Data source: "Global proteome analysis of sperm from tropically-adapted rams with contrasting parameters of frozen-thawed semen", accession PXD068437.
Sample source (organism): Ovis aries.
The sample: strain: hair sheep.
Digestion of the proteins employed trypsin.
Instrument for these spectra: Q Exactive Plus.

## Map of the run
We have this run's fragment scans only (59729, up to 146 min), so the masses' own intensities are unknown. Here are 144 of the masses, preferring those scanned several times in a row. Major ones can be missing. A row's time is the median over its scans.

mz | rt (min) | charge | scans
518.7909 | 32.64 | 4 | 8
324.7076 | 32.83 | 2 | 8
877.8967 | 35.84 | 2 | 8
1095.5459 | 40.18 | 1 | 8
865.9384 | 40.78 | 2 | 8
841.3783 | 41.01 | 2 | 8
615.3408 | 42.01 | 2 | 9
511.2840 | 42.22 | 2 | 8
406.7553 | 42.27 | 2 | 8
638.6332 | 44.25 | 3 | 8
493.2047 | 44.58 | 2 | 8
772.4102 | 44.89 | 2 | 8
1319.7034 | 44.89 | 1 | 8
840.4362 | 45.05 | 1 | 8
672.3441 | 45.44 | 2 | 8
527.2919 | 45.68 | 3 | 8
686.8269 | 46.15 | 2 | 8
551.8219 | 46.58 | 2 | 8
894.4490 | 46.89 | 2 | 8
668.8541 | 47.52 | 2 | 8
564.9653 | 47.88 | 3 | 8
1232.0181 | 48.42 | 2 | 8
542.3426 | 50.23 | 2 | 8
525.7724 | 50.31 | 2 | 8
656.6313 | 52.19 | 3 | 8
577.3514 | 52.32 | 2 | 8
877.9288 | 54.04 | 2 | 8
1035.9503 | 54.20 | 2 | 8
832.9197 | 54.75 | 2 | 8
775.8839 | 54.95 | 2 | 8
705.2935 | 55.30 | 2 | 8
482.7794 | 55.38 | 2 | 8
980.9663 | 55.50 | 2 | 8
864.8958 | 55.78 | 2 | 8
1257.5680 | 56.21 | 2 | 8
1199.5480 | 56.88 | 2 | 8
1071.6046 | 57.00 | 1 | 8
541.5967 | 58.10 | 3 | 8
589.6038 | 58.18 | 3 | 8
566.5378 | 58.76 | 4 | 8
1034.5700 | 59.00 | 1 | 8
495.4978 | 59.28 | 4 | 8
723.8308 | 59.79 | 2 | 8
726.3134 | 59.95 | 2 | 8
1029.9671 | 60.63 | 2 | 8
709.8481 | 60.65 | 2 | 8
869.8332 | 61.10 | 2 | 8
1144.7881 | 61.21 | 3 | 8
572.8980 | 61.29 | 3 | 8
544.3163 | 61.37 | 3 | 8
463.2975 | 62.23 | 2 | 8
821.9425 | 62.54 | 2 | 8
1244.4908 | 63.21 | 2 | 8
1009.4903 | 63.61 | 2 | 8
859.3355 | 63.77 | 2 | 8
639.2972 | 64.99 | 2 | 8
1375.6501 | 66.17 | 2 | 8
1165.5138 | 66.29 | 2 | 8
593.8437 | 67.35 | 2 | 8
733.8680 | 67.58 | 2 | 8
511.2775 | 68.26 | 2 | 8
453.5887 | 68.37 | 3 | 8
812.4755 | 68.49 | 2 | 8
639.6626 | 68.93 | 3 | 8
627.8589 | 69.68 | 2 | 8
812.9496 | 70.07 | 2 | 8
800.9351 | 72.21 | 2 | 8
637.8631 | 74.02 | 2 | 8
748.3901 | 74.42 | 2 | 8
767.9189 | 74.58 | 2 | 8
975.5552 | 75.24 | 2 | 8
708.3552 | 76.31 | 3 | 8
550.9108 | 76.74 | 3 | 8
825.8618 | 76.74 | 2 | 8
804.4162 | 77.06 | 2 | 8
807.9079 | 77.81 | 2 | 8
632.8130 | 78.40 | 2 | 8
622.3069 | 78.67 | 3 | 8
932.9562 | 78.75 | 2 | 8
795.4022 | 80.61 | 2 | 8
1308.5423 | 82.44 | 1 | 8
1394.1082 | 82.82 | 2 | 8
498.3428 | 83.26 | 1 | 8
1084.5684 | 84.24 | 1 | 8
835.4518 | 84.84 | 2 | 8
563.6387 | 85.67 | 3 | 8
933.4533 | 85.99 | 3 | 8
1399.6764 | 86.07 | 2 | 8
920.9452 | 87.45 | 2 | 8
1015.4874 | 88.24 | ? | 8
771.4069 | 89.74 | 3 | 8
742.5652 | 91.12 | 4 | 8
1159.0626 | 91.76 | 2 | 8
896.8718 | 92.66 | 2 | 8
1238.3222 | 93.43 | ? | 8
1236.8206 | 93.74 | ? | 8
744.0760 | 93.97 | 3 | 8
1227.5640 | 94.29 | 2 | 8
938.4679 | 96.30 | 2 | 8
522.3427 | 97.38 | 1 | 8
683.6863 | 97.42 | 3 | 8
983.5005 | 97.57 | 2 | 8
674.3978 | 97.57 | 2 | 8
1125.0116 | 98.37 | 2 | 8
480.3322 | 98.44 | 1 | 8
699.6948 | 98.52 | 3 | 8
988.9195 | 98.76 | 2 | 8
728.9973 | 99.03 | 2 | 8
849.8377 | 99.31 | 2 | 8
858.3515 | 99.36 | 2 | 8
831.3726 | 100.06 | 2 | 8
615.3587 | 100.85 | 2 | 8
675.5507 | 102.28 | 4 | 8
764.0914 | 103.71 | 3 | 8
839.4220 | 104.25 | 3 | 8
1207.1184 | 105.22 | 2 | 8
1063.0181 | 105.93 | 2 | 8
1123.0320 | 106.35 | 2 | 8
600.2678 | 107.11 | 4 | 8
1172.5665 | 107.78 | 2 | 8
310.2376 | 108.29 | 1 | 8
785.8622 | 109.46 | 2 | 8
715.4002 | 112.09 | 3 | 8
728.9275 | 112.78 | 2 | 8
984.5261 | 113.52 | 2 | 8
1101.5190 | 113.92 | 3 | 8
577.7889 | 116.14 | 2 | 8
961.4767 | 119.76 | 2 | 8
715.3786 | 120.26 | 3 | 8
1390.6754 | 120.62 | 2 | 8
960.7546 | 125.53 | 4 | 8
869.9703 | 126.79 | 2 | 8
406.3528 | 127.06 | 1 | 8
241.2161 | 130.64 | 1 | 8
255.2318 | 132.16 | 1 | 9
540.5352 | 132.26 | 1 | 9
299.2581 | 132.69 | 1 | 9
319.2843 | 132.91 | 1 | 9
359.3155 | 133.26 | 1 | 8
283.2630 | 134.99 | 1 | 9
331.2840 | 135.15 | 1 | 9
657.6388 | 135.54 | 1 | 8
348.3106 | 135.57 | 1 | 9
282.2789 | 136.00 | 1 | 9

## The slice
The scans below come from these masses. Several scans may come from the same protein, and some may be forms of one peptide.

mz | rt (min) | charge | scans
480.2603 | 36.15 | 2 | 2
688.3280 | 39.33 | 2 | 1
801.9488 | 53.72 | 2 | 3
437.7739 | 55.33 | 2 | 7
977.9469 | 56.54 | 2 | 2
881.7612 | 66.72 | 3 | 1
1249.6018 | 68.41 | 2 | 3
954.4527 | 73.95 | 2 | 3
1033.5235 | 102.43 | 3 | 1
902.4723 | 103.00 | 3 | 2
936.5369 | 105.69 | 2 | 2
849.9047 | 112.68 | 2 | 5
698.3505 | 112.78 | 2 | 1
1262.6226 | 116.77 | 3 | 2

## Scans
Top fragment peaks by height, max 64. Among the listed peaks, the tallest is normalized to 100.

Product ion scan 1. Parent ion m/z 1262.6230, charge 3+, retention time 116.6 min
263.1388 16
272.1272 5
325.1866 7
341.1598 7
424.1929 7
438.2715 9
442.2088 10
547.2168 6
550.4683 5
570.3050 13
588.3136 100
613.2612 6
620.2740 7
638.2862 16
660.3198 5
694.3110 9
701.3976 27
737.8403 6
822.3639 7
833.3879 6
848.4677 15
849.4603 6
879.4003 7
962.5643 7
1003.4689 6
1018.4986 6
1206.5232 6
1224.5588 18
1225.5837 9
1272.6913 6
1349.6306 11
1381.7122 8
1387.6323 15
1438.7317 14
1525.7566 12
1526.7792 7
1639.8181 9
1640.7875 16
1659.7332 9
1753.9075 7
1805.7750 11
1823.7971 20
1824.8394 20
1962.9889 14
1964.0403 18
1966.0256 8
Identified fragments: 588.3136 is y5+, 701.3976 is y6+ +L, 848.4677 is y7+ +F, 1381.7122 is y12+, 1438.7317 is y13+ +G, 1525.7566 is y14+ +S, 1639.8181 is y15+ +N, 638.2862 is b6+, 822.3639 is b8+ +PS, 879.4003 is b9+ +G, 1224.5588 is b12+ +PTF, 1387.6323 is b13+ +Y, 694.3110 is b13++, 737.8403 is b14++ +S, 1823.7971 is b17+ +TTF, 570.3050 is y5-H2O+, 620.2740 is b6-H2O+, 1659.7332 is b16-NH3+, 341.1598 is int PGW, 438.2715 is int PILN, 442.2088 is int PGWT
ID: SSHPQTPSGPTFYSTTFPILNSGGDTFLFLPGWTK
How sure: probable
Protein: Galactosidase beta 1 like (GLB1L, A0AC11BI27)

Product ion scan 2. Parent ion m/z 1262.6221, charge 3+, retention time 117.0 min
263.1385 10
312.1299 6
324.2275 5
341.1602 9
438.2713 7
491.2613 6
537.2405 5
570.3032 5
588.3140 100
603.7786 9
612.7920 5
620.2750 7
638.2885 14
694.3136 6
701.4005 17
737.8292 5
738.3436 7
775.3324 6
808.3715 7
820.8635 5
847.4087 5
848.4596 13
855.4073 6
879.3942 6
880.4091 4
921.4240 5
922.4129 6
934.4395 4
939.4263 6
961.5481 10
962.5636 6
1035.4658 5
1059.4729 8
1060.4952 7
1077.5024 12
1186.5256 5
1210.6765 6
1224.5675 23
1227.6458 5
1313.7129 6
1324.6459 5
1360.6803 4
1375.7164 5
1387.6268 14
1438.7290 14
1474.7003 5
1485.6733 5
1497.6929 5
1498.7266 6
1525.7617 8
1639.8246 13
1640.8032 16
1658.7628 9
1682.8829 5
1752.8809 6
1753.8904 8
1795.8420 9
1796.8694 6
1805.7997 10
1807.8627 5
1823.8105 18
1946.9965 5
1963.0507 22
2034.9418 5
Same precursor as scan 1 and at about the same time. Shared peaks include that scan's b14++, b17+, y5+, y6+, y7+, y13+, y14+ and y15+.
Identified fragments: 491.2613 is y4+, 588.3140 is y5+ +P, 701.4005 is y6+ +L, 848.4596 is y7+ +F, 961.5481 is y8+ +L, 1438.7290 is y13+, 1525.7617 is y14+ +S, 1639.8246 is y15+ +N, 1752.8809 is y16+ +L, 1963.0507 is y18+ +PI, 312.1299 is b3+ +SSH, 537.2405 is b5+ +PQ, 638.2885 is b6+ +T, 879.3942 is b9+ +PSG, 1077.5024 is b11+ +PT, 1224.5675 is b12+ +F, 612.7920 is b12++, 1387.6268 is b13+ +Y, 694.3136 is b13++, 737.8292 is b14++ +S, 1823.8105 is b17+ +TTF, 570.3032 is y5-H2O+, 620.2750 is b6-H2O+, 1059.4729 is b11-H2O+, 603.7786 is b12-H2O++, 1658.7628 is b16-H2O+, 1805.7997 is b17-H2O+, 324.2275 is int PIL, 341.1602 is int PGW, 438.2713 is int PILN, 1753.8904 is y16+ 13C
ID: SSHPQTPSGPTFYSTTFPILNSGGDTFLFLPGWTK
How sure: secure
Protein: Galactosidase beta 1 like (GLB1L, A0AC11BI27)

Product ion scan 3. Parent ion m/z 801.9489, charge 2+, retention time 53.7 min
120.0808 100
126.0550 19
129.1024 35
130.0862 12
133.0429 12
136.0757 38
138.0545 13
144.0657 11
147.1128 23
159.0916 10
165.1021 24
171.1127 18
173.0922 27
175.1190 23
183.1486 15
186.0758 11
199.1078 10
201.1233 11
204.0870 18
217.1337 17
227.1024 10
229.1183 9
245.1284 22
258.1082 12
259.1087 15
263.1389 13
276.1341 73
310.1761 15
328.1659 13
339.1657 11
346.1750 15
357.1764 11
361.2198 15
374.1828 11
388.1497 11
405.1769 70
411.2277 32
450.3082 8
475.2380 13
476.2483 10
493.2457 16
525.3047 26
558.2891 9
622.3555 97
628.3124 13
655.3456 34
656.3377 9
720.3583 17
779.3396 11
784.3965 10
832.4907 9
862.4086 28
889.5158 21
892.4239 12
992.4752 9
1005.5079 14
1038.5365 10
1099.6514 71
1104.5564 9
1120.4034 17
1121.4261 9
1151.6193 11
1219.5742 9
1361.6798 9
Identified fragments: 147.1128 is y1+ +K, 525.3047 is y5+, 622.3555 is y6+ +P, 832.4907 is y8+ +PL, 889.5158 is y9+ +G, 1099.6514 is y11+ +PL, 276.1341 is b2+ +FQ, 405.1769 is b3+ +E, 129.1024 is y1-H2O+, 130.0862 is y1-NH3+, 411.2277 is y4-NH3+, 259.1087 is b2-NH3+, 388.1497 is b3-NH3+, 171.1127 is int LG, 201.1233 is int EV-CO, 229.1183 is int EV, 258.1082 is int QE, 339.1657 is int QEV-H2O, 357.1764 is int QEV, 476.2483 is int PPPSP, 120.0808 is imm. F
ID: FQEVPLGPLPPPSPK
How sure: secure
Protein: Galactosidase beta 1 like (GLB1L, A0AC11BI27)

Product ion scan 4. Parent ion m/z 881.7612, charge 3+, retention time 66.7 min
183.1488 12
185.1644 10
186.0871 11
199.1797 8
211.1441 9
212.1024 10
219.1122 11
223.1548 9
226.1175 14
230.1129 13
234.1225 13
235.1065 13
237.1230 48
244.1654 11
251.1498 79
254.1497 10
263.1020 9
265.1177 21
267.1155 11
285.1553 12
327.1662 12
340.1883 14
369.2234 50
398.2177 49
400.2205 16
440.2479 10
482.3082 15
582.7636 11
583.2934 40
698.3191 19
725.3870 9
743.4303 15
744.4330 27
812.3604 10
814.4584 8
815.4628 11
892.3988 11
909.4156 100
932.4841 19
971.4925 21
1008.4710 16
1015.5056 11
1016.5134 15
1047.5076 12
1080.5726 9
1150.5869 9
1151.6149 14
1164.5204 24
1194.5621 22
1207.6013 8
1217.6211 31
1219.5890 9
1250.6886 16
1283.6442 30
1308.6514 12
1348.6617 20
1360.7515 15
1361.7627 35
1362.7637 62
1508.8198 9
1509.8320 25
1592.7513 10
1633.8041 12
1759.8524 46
Identified fragments: 583.2934 is y5+, 698.3191 is y6+ +N(deam), 812.3604 is y7+ +N, 909.4156 is y8+ +P, 1194.5621 is y10+ +WV, 1633.8041 is y14+, 265.1177 is b2+ +TY, 237.1230 is a2+, 327.1662 is int PTQ, 440.2479 is int PTQL
ID: TYLTDTVSEPTQLWVPNN(deam)GVHDR
How sure: probable
Protein: Galactosidase beta 1 like (GLB1L, A0AC11BI27)

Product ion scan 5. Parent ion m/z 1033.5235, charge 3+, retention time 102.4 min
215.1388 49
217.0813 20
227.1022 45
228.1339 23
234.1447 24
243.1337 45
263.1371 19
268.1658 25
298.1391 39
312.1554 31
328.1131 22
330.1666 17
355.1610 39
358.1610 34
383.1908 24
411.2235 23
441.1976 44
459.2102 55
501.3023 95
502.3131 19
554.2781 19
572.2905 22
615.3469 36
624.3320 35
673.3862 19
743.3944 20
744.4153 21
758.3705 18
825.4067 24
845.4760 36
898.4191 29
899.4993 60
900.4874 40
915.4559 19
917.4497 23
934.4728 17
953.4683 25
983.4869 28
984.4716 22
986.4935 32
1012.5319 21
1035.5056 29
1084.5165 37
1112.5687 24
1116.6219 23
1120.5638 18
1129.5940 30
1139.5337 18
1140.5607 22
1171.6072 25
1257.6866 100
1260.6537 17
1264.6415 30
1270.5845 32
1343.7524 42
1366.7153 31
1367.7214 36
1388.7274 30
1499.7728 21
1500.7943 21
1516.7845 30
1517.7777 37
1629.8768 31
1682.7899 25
Identified fragments: 673.3862 is y6+, 744.4153 is y7+ +A, 845.4760 is y8+ +T, 1257.6866 is y12+, 1388.7274 is y13+ +M, 1516.7845 is y14+ +Q, 1629.8768 is y15+ +I, 1120.5638 is y21++, 243.1337 is b2+ +LE, 358.1610 is b3+ +D, 459.2102 is b4+ +T, 572.2905 is b5+ +L, 758.3705 is b6+ +W, 1499.7728 is y14-NH3+, 441.1976 is b4-H2O+, 554.2781 is b5-H2O+, 898.4191 is b8-H2O+, 1112.5687 is b10-H2O+, 215.1388 is a2+, 330.1666 is a3+, 1517.7777 is y14+ 13C
ID: LEDTLWTGLTDSHIQMPMAITAENLAVK
How sure: secure
Protein: 3-ketoacyl-CoA thiolase, mitochondrial (JEQ12_012031, A0A835ZP72)

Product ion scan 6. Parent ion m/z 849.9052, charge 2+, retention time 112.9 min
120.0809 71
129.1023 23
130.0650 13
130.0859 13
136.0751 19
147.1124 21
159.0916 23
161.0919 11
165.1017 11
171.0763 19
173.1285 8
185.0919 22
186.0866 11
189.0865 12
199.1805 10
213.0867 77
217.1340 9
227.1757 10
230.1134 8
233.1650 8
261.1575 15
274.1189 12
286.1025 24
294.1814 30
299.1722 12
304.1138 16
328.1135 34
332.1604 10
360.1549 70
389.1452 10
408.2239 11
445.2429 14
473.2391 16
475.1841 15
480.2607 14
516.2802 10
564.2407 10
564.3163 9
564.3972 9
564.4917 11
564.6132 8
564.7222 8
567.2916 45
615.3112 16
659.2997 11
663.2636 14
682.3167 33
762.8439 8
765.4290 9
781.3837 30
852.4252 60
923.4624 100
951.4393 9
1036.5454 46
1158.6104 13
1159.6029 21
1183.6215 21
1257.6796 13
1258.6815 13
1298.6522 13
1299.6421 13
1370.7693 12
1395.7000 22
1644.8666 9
Identified fragments: 147.1124 is y1+ +K, 294.1814 is y2+ +F, 480.2607 is y3+ +W, 567.2916 is y4+ +S, 682.3167 is y5+ +D, 781.3837 is y6+ +V, 852.4252 is y7+ +A, 923.4624 is y8+ +A, 1036.5454 is y9+ +L, 1183.6215 is y10+ +F, 1298.6522 is y11+ +D, 1395.7000 is y12+ +P, 189.0865 is b2+ +TS, 304.1138 is b3+ +D, 663.2636 is b6+ +PDF, 129.1023 is y1-H2O+, 130.0859 is y1-NH3+, 171.0763 is b2-H2O+, 286.1025 is b3-H2O+, 161.0919 is a2+, 185.0919 is int DP-CO, 213.0867 is int DP, 233.1650 is int FL-CO, 261.1575 is int FL, 274.1189 is int SW, 328.1135 is int DPD, 360.1549 is int PDF, 389.1452 is int DSW, 473.2391 is int PDFL, 475.1841 is int DPDF, 615.3112 is int PDFLAA, 120.0809 is imm. F, 159.0916 is imm. W
ID: TSDPDFLAAVDSWFK
How sure: secure
Protein: Galactosidase beta 1 like (GLB1L, A0AC11BI27)

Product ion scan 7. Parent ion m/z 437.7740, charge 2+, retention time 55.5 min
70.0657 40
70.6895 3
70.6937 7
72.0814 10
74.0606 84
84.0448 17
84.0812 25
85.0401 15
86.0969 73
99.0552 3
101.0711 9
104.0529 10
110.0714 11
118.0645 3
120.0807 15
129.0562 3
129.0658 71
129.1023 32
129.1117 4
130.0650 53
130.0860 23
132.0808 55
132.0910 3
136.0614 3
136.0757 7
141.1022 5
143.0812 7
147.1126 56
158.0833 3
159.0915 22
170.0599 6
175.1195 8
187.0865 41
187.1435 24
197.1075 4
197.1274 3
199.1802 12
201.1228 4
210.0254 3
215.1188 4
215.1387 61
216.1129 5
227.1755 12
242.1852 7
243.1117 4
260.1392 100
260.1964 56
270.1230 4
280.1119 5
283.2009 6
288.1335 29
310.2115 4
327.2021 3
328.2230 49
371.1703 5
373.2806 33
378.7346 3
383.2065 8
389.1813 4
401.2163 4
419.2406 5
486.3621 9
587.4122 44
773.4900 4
Identified fragments: 147.1126 is y1+ +K, 260.1964 is y2+ +L, 373.2806 is y3+ +L, 486.3621 is y4+ +L, 260.1392 is b2+ +KM, 389.1813 is b3+ +E, 129.1023 is y1-H2O+, 130.0860 is y1-NH3+, 242.1852 is y2-H2O+, 243.1117 is b2-NH3+, 371.1703 is b3-H2O+, 84.0448 is imm. E-H2O, 84.0812 is imm. K-NH3, 86.0969 is imm. L/I, 104.0529 is imm. M
ID: KMELLLK
How sure: probable
Protein: Coiled-coil domain containing 146 (CCDC146, A0AC11AXZ0)

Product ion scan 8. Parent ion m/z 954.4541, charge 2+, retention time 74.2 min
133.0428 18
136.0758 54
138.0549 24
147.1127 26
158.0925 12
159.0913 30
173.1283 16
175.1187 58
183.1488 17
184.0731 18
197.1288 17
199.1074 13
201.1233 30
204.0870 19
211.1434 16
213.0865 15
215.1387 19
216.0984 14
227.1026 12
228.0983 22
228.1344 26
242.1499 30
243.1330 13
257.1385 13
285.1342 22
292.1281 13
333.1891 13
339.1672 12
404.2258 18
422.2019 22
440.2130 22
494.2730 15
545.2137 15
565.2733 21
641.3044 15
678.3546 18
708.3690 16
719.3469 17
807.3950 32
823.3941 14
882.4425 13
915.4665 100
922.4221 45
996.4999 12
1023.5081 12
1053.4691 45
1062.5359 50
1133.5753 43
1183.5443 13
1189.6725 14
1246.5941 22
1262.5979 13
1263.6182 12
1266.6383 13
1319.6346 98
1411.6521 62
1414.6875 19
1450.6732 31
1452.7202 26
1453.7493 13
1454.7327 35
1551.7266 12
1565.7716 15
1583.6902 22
Identified fragments: 175.1187 is y1+ +R, 333.1891 is y3+ +AS, 404.2258 is y4+ +A, 719.3469 is y6+ +WE, 915.4665 is y8+ +PV, 1062.5359 is y9+ +F, 1133.5753 is y10+ +A, 1319.6346 is y12+ +GE, 1450.6732 is y13+ +M, 1551.7266 is y14+ +T, 243.1330 is b2+ +EL, 158.0925 is y1-NH3+, 339.1672 is b3-H2O+, 440.2130 is b4-H2O+, 215.1387 is a2+, 159.0913 is imm. W
ID: ELNTMGEAFPVWEAASR
How sure: secure
Protein: EF-hand domain-containing protein (JEQ12_014202, A0A836AK41)

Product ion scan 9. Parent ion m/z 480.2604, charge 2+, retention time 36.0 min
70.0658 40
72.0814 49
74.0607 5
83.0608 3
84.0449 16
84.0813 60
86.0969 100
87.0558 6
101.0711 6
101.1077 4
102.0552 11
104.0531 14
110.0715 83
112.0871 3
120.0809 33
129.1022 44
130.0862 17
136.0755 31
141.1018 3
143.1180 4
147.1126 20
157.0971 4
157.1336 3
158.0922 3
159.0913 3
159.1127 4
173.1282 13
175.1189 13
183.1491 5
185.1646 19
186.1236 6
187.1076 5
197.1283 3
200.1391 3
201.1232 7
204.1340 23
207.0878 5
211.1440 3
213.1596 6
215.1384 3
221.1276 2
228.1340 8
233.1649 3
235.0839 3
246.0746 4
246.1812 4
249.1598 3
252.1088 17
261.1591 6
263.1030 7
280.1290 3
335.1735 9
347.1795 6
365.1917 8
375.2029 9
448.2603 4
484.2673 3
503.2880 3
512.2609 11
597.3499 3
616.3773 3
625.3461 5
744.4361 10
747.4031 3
Identified fragments: 147.1126 is y1+ +K, 204.1340 is y2+ +G, 335.1735 is y3+ +M, 448.2603 is y4+ +L, 252.1088 is b2+ +HN, 365.1917 is b3+ +L, 512.2609 is b4+ +F, 625.3461 is b5+ +L, 129.1022 is y1-H2O+, 130.0862 is y1-NH3+, 186.1236 is y2-H2O+, 187.1076 is y2-NH3+, 235.0839 is b2-NH3+, 347.1795 is b3-H2O+, 484.2673 is a4+, 597.3499 is a5+, 200.1391 is int NL-CO, 228.1340 is int NL, 233.1649 is int LF-CO, 261.1591 is int LF, 375.2029 is int NLF, 84.0813 is imm. K-NH3, 86.0969 is imm. L/I, 87.0558 is imm. N, 101.1077 is imm. K, 104.0531 is imm. M, 110.0715 is imm. H, 120.0809 is imm. F
ID: HNLFLMGK
How sure: secure
Protein: Galactosidase beta 1 like (GLB1L, A0AC11BI27)

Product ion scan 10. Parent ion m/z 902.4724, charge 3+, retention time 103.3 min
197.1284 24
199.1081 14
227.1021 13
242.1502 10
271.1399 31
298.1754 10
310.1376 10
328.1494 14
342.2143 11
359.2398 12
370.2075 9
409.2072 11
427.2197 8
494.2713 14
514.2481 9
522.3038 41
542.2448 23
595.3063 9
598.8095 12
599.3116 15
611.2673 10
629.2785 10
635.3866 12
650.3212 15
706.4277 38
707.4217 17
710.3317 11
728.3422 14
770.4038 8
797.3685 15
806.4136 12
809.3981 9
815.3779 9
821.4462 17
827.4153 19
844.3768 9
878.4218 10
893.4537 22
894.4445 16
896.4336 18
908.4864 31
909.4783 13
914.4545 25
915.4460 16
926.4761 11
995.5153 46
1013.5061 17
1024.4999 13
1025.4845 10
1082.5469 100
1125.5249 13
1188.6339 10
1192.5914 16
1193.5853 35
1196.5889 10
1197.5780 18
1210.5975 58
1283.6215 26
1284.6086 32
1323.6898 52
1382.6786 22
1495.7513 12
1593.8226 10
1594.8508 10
Identified fragments: 359.2398 is y3+ +LAR, 522.3038 is y4+ +Y, 635.3866 is y5+ +I, 706.4277 is y6+ +A, 821.4462 is y7+ +D, 908.4864 is y8+ +S, 995.5153 is y9+ +S, 1082.5469 is y10+ +S, 1210.5975 is y11+ +Q, 1323.6898 is y12+ +L, 1593.8226 is y15+ +GNV, 514.2481 is b5+, 728.3422 is b7+ +VD, 815.3779 is b8+ +S, 914.4545 is b9+ +V, 1013.5061 is b10+ +V, 342.2143 is y3-NH3+, 1192.5914 is y11-H2O+, 1193.5853 is y11-NH3+, 595.3063 is b6-H2O+, 710.3317 is b7-H2O+, 797.3685 is b8-H2O+, 896.4336 is b9-H2O+, 199.1081 is int PE-CO, 227.1021 is int PE, 242.1502 is int LQ, 271.1399 is int VGN, 310.1376 is int PET-H2O, 328.1494 is int PET, 370.2075 is int VVGN, 427.2197 is int PETV, 542.2448 is int PETVD, 629.2785 is int PETVDS
ID: VSPETVDSVVVGNVLQSSSDAIYLAR
How sure: secure
Protein: 3-ketoacyl-CoA thiolase, mitochondrial (JEQ12_012031, A0A835ZP72)

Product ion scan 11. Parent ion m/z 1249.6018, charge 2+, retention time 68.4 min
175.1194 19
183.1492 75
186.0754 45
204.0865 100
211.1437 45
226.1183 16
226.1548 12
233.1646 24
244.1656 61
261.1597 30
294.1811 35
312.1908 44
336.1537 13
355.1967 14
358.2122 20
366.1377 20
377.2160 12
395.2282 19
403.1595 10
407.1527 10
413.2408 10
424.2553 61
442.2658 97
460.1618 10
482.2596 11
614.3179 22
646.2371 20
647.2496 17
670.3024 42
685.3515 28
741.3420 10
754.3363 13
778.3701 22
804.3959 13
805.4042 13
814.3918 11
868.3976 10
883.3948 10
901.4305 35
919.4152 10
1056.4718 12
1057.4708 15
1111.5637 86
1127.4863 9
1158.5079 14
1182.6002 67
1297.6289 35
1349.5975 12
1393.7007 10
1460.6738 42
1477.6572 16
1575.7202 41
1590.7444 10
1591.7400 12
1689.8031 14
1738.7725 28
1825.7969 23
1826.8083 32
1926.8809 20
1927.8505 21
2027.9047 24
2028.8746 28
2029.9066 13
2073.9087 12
Identified fragments: 244.1656 is y2+ +PK, 442.2658 is y4+ +PT, 614.3179 is y6+ +GD, 685.3515 is y7+ +A, 814.3918 is y8+ +E, 901.4305 is y9+ +S, 1111.5637 is y11+ +PI, 1182.6002 is y12+ +A, 1297.6289 is y13+ +D, 1575.7202 is y15+ +DY, 1738.7725 is y16+ +Y, 1825.7969 is y17+ +S, 2027.9047 is y19+ +TT, 261.1597 is b2+ +FL, 358.2122 is b3+ +P, 226.1548 is y2-H2O+, 424.2553 is y4-H2O+, 233.1646 is a2+, 183.1492 is int LP-CO, 211.1437 is int LP, 294.1811 is int PIT-H2O, 312.1908 is int PIT, 413.2408 is int PITT, 1826.8083 is y17+ 13C
ID: FLPITTSYDYDAPISEAGDPTPK
How sure: secure
Protein: Galactosidase beta 1 like (GLB1L, A0AC11BI27)

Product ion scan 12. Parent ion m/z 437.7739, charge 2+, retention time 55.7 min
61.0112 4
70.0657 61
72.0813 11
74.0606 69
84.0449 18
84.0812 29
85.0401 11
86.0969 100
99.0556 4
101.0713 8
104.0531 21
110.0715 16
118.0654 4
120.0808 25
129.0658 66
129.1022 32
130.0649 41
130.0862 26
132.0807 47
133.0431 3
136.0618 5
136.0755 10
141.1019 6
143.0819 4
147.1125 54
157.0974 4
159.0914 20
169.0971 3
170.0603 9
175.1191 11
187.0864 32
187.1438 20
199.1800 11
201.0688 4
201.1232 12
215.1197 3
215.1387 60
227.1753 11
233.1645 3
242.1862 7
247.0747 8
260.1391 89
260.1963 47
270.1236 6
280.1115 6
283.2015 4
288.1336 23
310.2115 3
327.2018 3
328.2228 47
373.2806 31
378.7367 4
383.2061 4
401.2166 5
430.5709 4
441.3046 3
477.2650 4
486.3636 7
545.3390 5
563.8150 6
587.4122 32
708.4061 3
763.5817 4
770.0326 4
Identified fragments: 147.1125 is y1+ +K, 260.1963 is y2+ +L, 373.2806 is y3+ +L, 242.1862 is b2+ +KL, 129.1022 is y1-H2O+, 130.0862 is y1-NH3+, 84.0449 is imm. E-H2O, 84.0812 is imm. K-NH3, 86.0969 is imm. L/I, 104.0531 is imm. M
ID: KLMELLK
How sure: uncertain
Runners-up: KMELLLK - outside chance

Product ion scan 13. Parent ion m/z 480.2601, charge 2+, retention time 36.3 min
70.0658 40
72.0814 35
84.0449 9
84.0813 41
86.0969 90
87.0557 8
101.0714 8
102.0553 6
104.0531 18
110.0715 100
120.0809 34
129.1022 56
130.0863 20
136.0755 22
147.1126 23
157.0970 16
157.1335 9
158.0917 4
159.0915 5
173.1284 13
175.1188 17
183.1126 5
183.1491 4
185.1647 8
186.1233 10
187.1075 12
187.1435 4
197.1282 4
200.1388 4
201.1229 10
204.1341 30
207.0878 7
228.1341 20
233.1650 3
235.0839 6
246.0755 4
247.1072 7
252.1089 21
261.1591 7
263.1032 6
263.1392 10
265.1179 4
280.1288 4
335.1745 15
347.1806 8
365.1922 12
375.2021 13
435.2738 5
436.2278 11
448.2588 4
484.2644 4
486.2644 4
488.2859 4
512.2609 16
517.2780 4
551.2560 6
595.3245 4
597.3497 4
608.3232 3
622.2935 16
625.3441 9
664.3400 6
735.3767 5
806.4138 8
The same precursor as scan 9 and at about the same time. Recurring here: scan 9's b2+, b3+, b4+, b5+, y1+, y2+, y3+ and y4+.
Identified fragments: 147.1126 is y1+ +K, 204.1341 is y2+ +G, 335.1745 is y3+ +M, 448.2588 is y4+ +L, 595.3245 is y5+ +F, 252.1089 is b2+ +HN, 365.1922 is b3+ +L, 512.2609 is b4+ +F, 625.3441 is b5+ +L, 129.1022 is y1-H2O+, 130.0863 is y1-NH3+, 186.1233 is y2-H2O+, 187.1075 is y2-NH3+, 235.0839 is b2-NH3+, 347.1806 is b3-H2O+, 608.3232 is b5-NH3+, 484.2644 is a4+, 597.3497 is a5+, 200.1388 is int NL-CO, 228.1341 is int NL, 233.1650 is int LF-CO, 261.1591 is int LF, 375.2021 is int NLF, 488.2859 is int NLFL, 84.0813 is imm. K-NH3, 86.0969 is imm. L/I, 87.0557 is imm. N, 104.0531 is imm. M, 110.0715 is imm. H, 120.0809 is imm. F
ID: HNLFLMGK
How sure: secure
Protein: Galactosidase beta 1 like (GLB1L, A0AC11BI27)

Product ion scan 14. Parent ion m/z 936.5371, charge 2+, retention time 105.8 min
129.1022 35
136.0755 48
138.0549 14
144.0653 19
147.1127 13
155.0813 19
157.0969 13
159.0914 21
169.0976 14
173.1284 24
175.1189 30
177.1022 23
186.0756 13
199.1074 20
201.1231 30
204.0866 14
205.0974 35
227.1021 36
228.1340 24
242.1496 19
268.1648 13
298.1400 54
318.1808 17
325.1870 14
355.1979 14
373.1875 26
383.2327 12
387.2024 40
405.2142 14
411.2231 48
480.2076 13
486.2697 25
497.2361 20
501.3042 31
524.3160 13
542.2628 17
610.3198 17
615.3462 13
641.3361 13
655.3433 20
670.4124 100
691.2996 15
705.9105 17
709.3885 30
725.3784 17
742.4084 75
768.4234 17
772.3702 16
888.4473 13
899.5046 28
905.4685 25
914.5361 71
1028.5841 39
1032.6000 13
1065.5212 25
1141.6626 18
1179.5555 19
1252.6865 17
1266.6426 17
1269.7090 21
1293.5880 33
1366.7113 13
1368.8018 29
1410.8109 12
Identified fragments: 147.1127 is y1+ +K, 670.4124 is y6+, 914.5361 is y8+ +PF, 1028.5841 is y9+ +N, 1141.6626 is y10+ +L, 1269.7090 is y11+ +Q, 1368.8018 is y12+ +V, 205.0974 is b2+ +GF, 318.1808 is b3+ +L, 405.2142 is b4+ +S, 129.1022 is y1-H2O+, 1252.6865 is y11-NH3+, 899.5046 is y16-NH3++, 387.2024 is b4-H2O+, 486.2697 is b5-H2O+, 177.1022 is a2+, 325.1870 is int LNP, 411.2231 is int PAEL, 542.2628 is int PFPAE, 655.3433 is int PFPAEL
ID: GFLSVVQLNPFPAELIK
How sure: secure
Protein: EF-hand domain-containing protein (JEQ12_014202, A0A836AK41)
Further peaks fit a co-eluting peptide: AEPGSLLQEYINSINNC(cam)YPEEIVR (3+, m/z 936.79): 175.1189 is y1+, 298.1400 is b3+, 742.4084 is y6+, 905.4685 is y7+, 1293.5880 is y10+

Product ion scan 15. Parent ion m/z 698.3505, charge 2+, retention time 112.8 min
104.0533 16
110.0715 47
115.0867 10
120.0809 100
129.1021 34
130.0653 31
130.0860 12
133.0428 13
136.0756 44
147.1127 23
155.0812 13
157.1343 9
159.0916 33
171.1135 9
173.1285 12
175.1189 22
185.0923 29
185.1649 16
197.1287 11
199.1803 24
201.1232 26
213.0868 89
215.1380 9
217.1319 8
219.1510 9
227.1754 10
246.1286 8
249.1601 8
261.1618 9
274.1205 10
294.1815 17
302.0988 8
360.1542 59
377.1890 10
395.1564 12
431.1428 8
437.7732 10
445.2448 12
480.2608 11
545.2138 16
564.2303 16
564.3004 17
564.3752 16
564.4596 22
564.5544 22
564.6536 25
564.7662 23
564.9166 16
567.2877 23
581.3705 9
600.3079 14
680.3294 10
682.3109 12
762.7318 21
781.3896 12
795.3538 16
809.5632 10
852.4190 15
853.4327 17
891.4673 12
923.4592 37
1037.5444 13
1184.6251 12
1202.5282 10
Against scan 6, this peptide measures about 303.11 Da lighter. The peaks in common include that scan's y1+, y2+, y3+, y4+, y5+, y6+, y7+ and y8+. Shifted by that mass: scan 6's b6+ to 360.1542 (b3+ here).
Identified fragments: 147.1127 is y1+ +K, 294.1815 is y2+ +F, 480.2608 is y3+ +W, 567.2877 is y4+ +S, 682.3109 is y5+ +D, 781.3896 is y6+ +V, 852.4190 is y7+ +A, 923.4592 is y8+ +A, 213.0868 is b2+ +PD, 360.1542 is b3+ +F, 129.1021 is y1-H2O+, 130.0860 is y1-NH3+, 185.0923 is a2+, 120.0809 is imm. F, 159.0916 is imm. W
ID: PDFLAAVDSWFK
How sure: secure
Protein: Galactosidase beta 1 like (GLB1L, A0AC11BI27)

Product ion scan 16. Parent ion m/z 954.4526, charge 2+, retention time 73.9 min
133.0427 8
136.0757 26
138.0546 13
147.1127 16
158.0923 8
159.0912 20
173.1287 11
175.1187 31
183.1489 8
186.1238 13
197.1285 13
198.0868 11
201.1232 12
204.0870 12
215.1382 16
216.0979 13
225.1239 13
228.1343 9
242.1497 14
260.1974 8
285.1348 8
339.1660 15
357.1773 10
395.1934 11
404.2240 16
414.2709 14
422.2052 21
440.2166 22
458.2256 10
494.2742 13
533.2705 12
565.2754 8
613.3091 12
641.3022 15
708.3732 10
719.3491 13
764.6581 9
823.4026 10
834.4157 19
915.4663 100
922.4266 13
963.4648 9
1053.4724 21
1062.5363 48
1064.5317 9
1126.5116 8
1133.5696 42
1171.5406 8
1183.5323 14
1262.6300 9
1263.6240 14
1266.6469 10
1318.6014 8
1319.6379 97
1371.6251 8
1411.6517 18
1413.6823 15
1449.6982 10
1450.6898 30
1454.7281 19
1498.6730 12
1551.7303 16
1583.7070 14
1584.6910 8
The same precursor as scan 8 and at about the same time. Recurring here: that scan's y4+, y6+, y8+, y9+, y10+, y12+, y13+ and y14+.
Identified fragments: 175.1187 is y1+ +R, 404.2240 is y4+ +AAS, 533.2705 is y5+ +E, 719.3491 is y6+ +W, 915.4663 is y8+ +PV, 1062.5363 is y9+ +F, 1133.5696 is y10+ +A, 1262.6300 is y11+ +E, 1319.6379 is y12+ +G, 1450.6898 is y13+ +M, 1551.7303 is y14+ +T, 357.1773 is b3+ +ELN, 458.2256 is b4+ +T, 158.0923 is y1-NH3+, 225.1239 is b2-H2O+, 339.1660 is b3-H2O+, 440.2166 is b4-H2O+, 1171.5406 is b11-H2O+, 215.1382 is a2+, 197.1285 is int PV, 198.0868 is int NT-H2O, 216.0979 is int NT, 228.1343 is int LN, 159.0912 is imm. W, 1263.6240 is y11+ 13C
ID: ELNTMGEAFPVWEAASR
How sure: secure
Protein: EF-hand domain-containing protein (JEQ12_014202, A0A836AK41)

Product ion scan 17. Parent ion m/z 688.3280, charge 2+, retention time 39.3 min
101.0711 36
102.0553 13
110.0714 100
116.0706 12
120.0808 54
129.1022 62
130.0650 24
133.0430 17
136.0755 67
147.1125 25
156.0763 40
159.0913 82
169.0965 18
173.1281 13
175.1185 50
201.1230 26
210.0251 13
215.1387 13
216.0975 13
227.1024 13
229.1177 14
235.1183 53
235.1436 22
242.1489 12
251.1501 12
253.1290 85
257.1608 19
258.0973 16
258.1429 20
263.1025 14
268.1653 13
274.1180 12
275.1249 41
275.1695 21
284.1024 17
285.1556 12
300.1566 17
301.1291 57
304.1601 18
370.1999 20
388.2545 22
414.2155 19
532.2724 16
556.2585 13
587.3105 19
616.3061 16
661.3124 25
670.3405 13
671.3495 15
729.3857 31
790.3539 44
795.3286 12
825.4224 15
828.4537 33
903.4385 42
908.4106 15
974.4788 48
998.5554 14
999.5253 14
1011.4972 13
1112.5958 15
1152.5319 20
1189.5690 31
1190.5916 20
Identified fragments: 175.1185 is y1+ +R, 304.1601 is y2+ +E, 532.2724 is y4+ +VE, 661.3124 is y5+ +E, 790.3539 is y6+ +E, 903.4385 is y7+ +L, 974.4788 is y8+ +A, 1189.5690 is y10+ +SQ, 274.1180 is b2+ +WS, 101.0711 is imm. Q, 102.0553 is imm. E, 159.0913 is imm. W
ID: WSQALEEVEER
How sure: secure
Protein: EF-hand domain-containing protein (JEQ12_014202, A0A836AK41)

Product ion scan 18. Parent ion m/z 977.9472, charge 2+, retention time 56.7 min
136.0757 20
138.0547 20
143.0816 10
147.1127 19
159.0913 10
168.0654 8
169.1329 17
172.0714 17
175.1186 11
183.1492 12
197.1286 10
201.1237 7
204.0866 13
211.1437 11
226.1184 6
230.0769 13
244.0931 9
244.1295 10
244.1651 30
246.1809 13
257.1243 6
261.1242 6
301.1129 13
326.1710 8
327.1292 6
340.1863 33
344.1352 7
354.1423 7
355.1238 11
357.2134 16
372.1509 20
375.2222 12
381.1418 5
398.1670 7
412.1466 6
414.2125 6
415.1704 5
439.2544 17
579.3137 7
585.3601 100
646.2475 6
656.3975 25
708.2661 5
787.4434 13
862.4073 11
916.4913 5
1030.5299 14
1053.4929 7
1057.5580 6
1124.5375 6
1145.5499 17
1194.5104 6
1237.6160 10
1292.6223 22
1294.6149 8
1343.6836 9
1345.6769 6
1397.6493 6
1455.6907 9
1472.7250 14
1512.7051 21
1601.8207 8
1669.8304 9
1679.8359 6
Identified fragments: 147.1127 is y1+ +K, 246.1809 is y2+ +V, 375.2222 is y3+ +E, 585.3601 is y5+ +PI, 656.3975 is y6+ +A, 787.4434 is y7+ +M, 1030.5299 is y9+ +NE, 1145.5499 is y10+ +D, 1292.6223 is y11+ +F, 1455.6907 is y12+ +Y, 1512.7051 is y13+ +G, 143.0816 is b2+ +AA, 257.1243 is b3+ +N, 372.1509 is b4+ +D, 357.2134 is y3-H2O+, 354.1423 is b4-H2O+, 355.1238 is b4-NH3+, 646.2475 is b7-NH3+, 183.1492 is int PI-CO, 211.1437 is int PI, 230.0769 is int ND, 244.0931 is int NE, 301.1129 is int AND, 340.1863 is int PIE, 439.2544 is int PIEV, 136.0757 is imm. Y
ID: AANDAGYFDNEMAPIEVK
How sure: secure
Protein: 3-ketoacyl-CoA thiolase, mitochondrial (JEQ12_012031, A0A835ZP72)
Further peaks fit a co-eluting peptide: GNIPVEGQTTYTISFTPK (2+, m/z 977.00): 172.0714 is b2+, 244.1651 is y2+, 579.3137 is y5+, 1057.5580 is y9+, 1343.6836 is y12+, 1472.7250 is y13+

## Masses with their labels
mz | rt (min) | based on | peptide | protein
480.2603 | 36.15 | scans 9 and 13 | HNLFLMGK | GLB1L
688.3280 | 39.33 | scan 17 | WSQALEEVEER | EF-hand domain-containing protein (A0A836AK41)
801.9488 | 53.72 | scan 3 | FQEVPLGPLPPPSPK | GLB1L
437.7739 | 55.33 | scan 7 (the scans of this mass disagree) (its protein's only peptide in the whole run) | KMELLLK | CCDC146 (rests on one peptide)
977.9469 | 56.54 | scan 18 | AANDAGYFDNEMAPIEVK | 3-ketoacyl-CoA thiolase, mitochondrial (A0A835ZP72)
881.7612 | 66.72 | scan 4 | TYLTDTVSEPTQLWVPNN(deam)GVHDR | GLB1L
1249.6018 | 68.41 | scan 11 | FLPITTSYDYDAPISEAGDPTPK | GLB1L
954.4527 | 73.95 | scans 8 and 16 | ELNTMGEAFPVWEAASR | EF-hand domain-containing protein (A0A836AK41)
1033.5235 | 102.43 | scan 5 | LEDTLWTGLTDSHIQMPMAITAENLAVK | 3-ketoacyl-CoA thiolase, mitochondrial (A0A835ZP72)
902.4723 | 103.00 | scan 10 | VSPETVDSVVVGNVLQSSSDAIYLAR | 3-ketoacyl-CoA thiolase, mitochondrial (A0A835ZP72)
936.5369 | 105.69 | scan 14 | GFLSVVQLNPFPAELIK | EF-hand domain-containing protein (A0A836AK41)
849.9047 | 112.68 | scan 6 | TSDPDFLAAVDSWFK | GLB1L
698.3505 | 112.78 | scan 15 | PDFLAAVDSWFK | GLB1L
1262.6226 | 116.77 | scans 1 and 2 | SSHPQTPSGPTFYSTTFPILNSGGDTFLFLPGWTK | GLB1L

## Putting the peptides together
- Scans 1, 2, 3, 4, 6, 9, 11, 13 and 15: 7 peptides of Galactosidase beta 1 like (GLB1L, A0AC11BI27). These scans cover residues 181-195, 356-378, 389-403, 452-474, 493-500 and 563-597 of its 682 residues.
- Scans 5, 10 and 18: 3 peptides of 3-ketoacyl-CoA thiolase, mitochondrial (JEQ12_012031, A0A835ZP72). These scans cover residues 46-71, 144-171 and 192-209 of its 498 residues.
- Scans 8, 14, 16 and 17: 3 peptides of EF-hand domain-containing protein (JEQ12_014202, A0A836AK41). These scans cover residues 69-85 and 382-409 of its 1106 residues.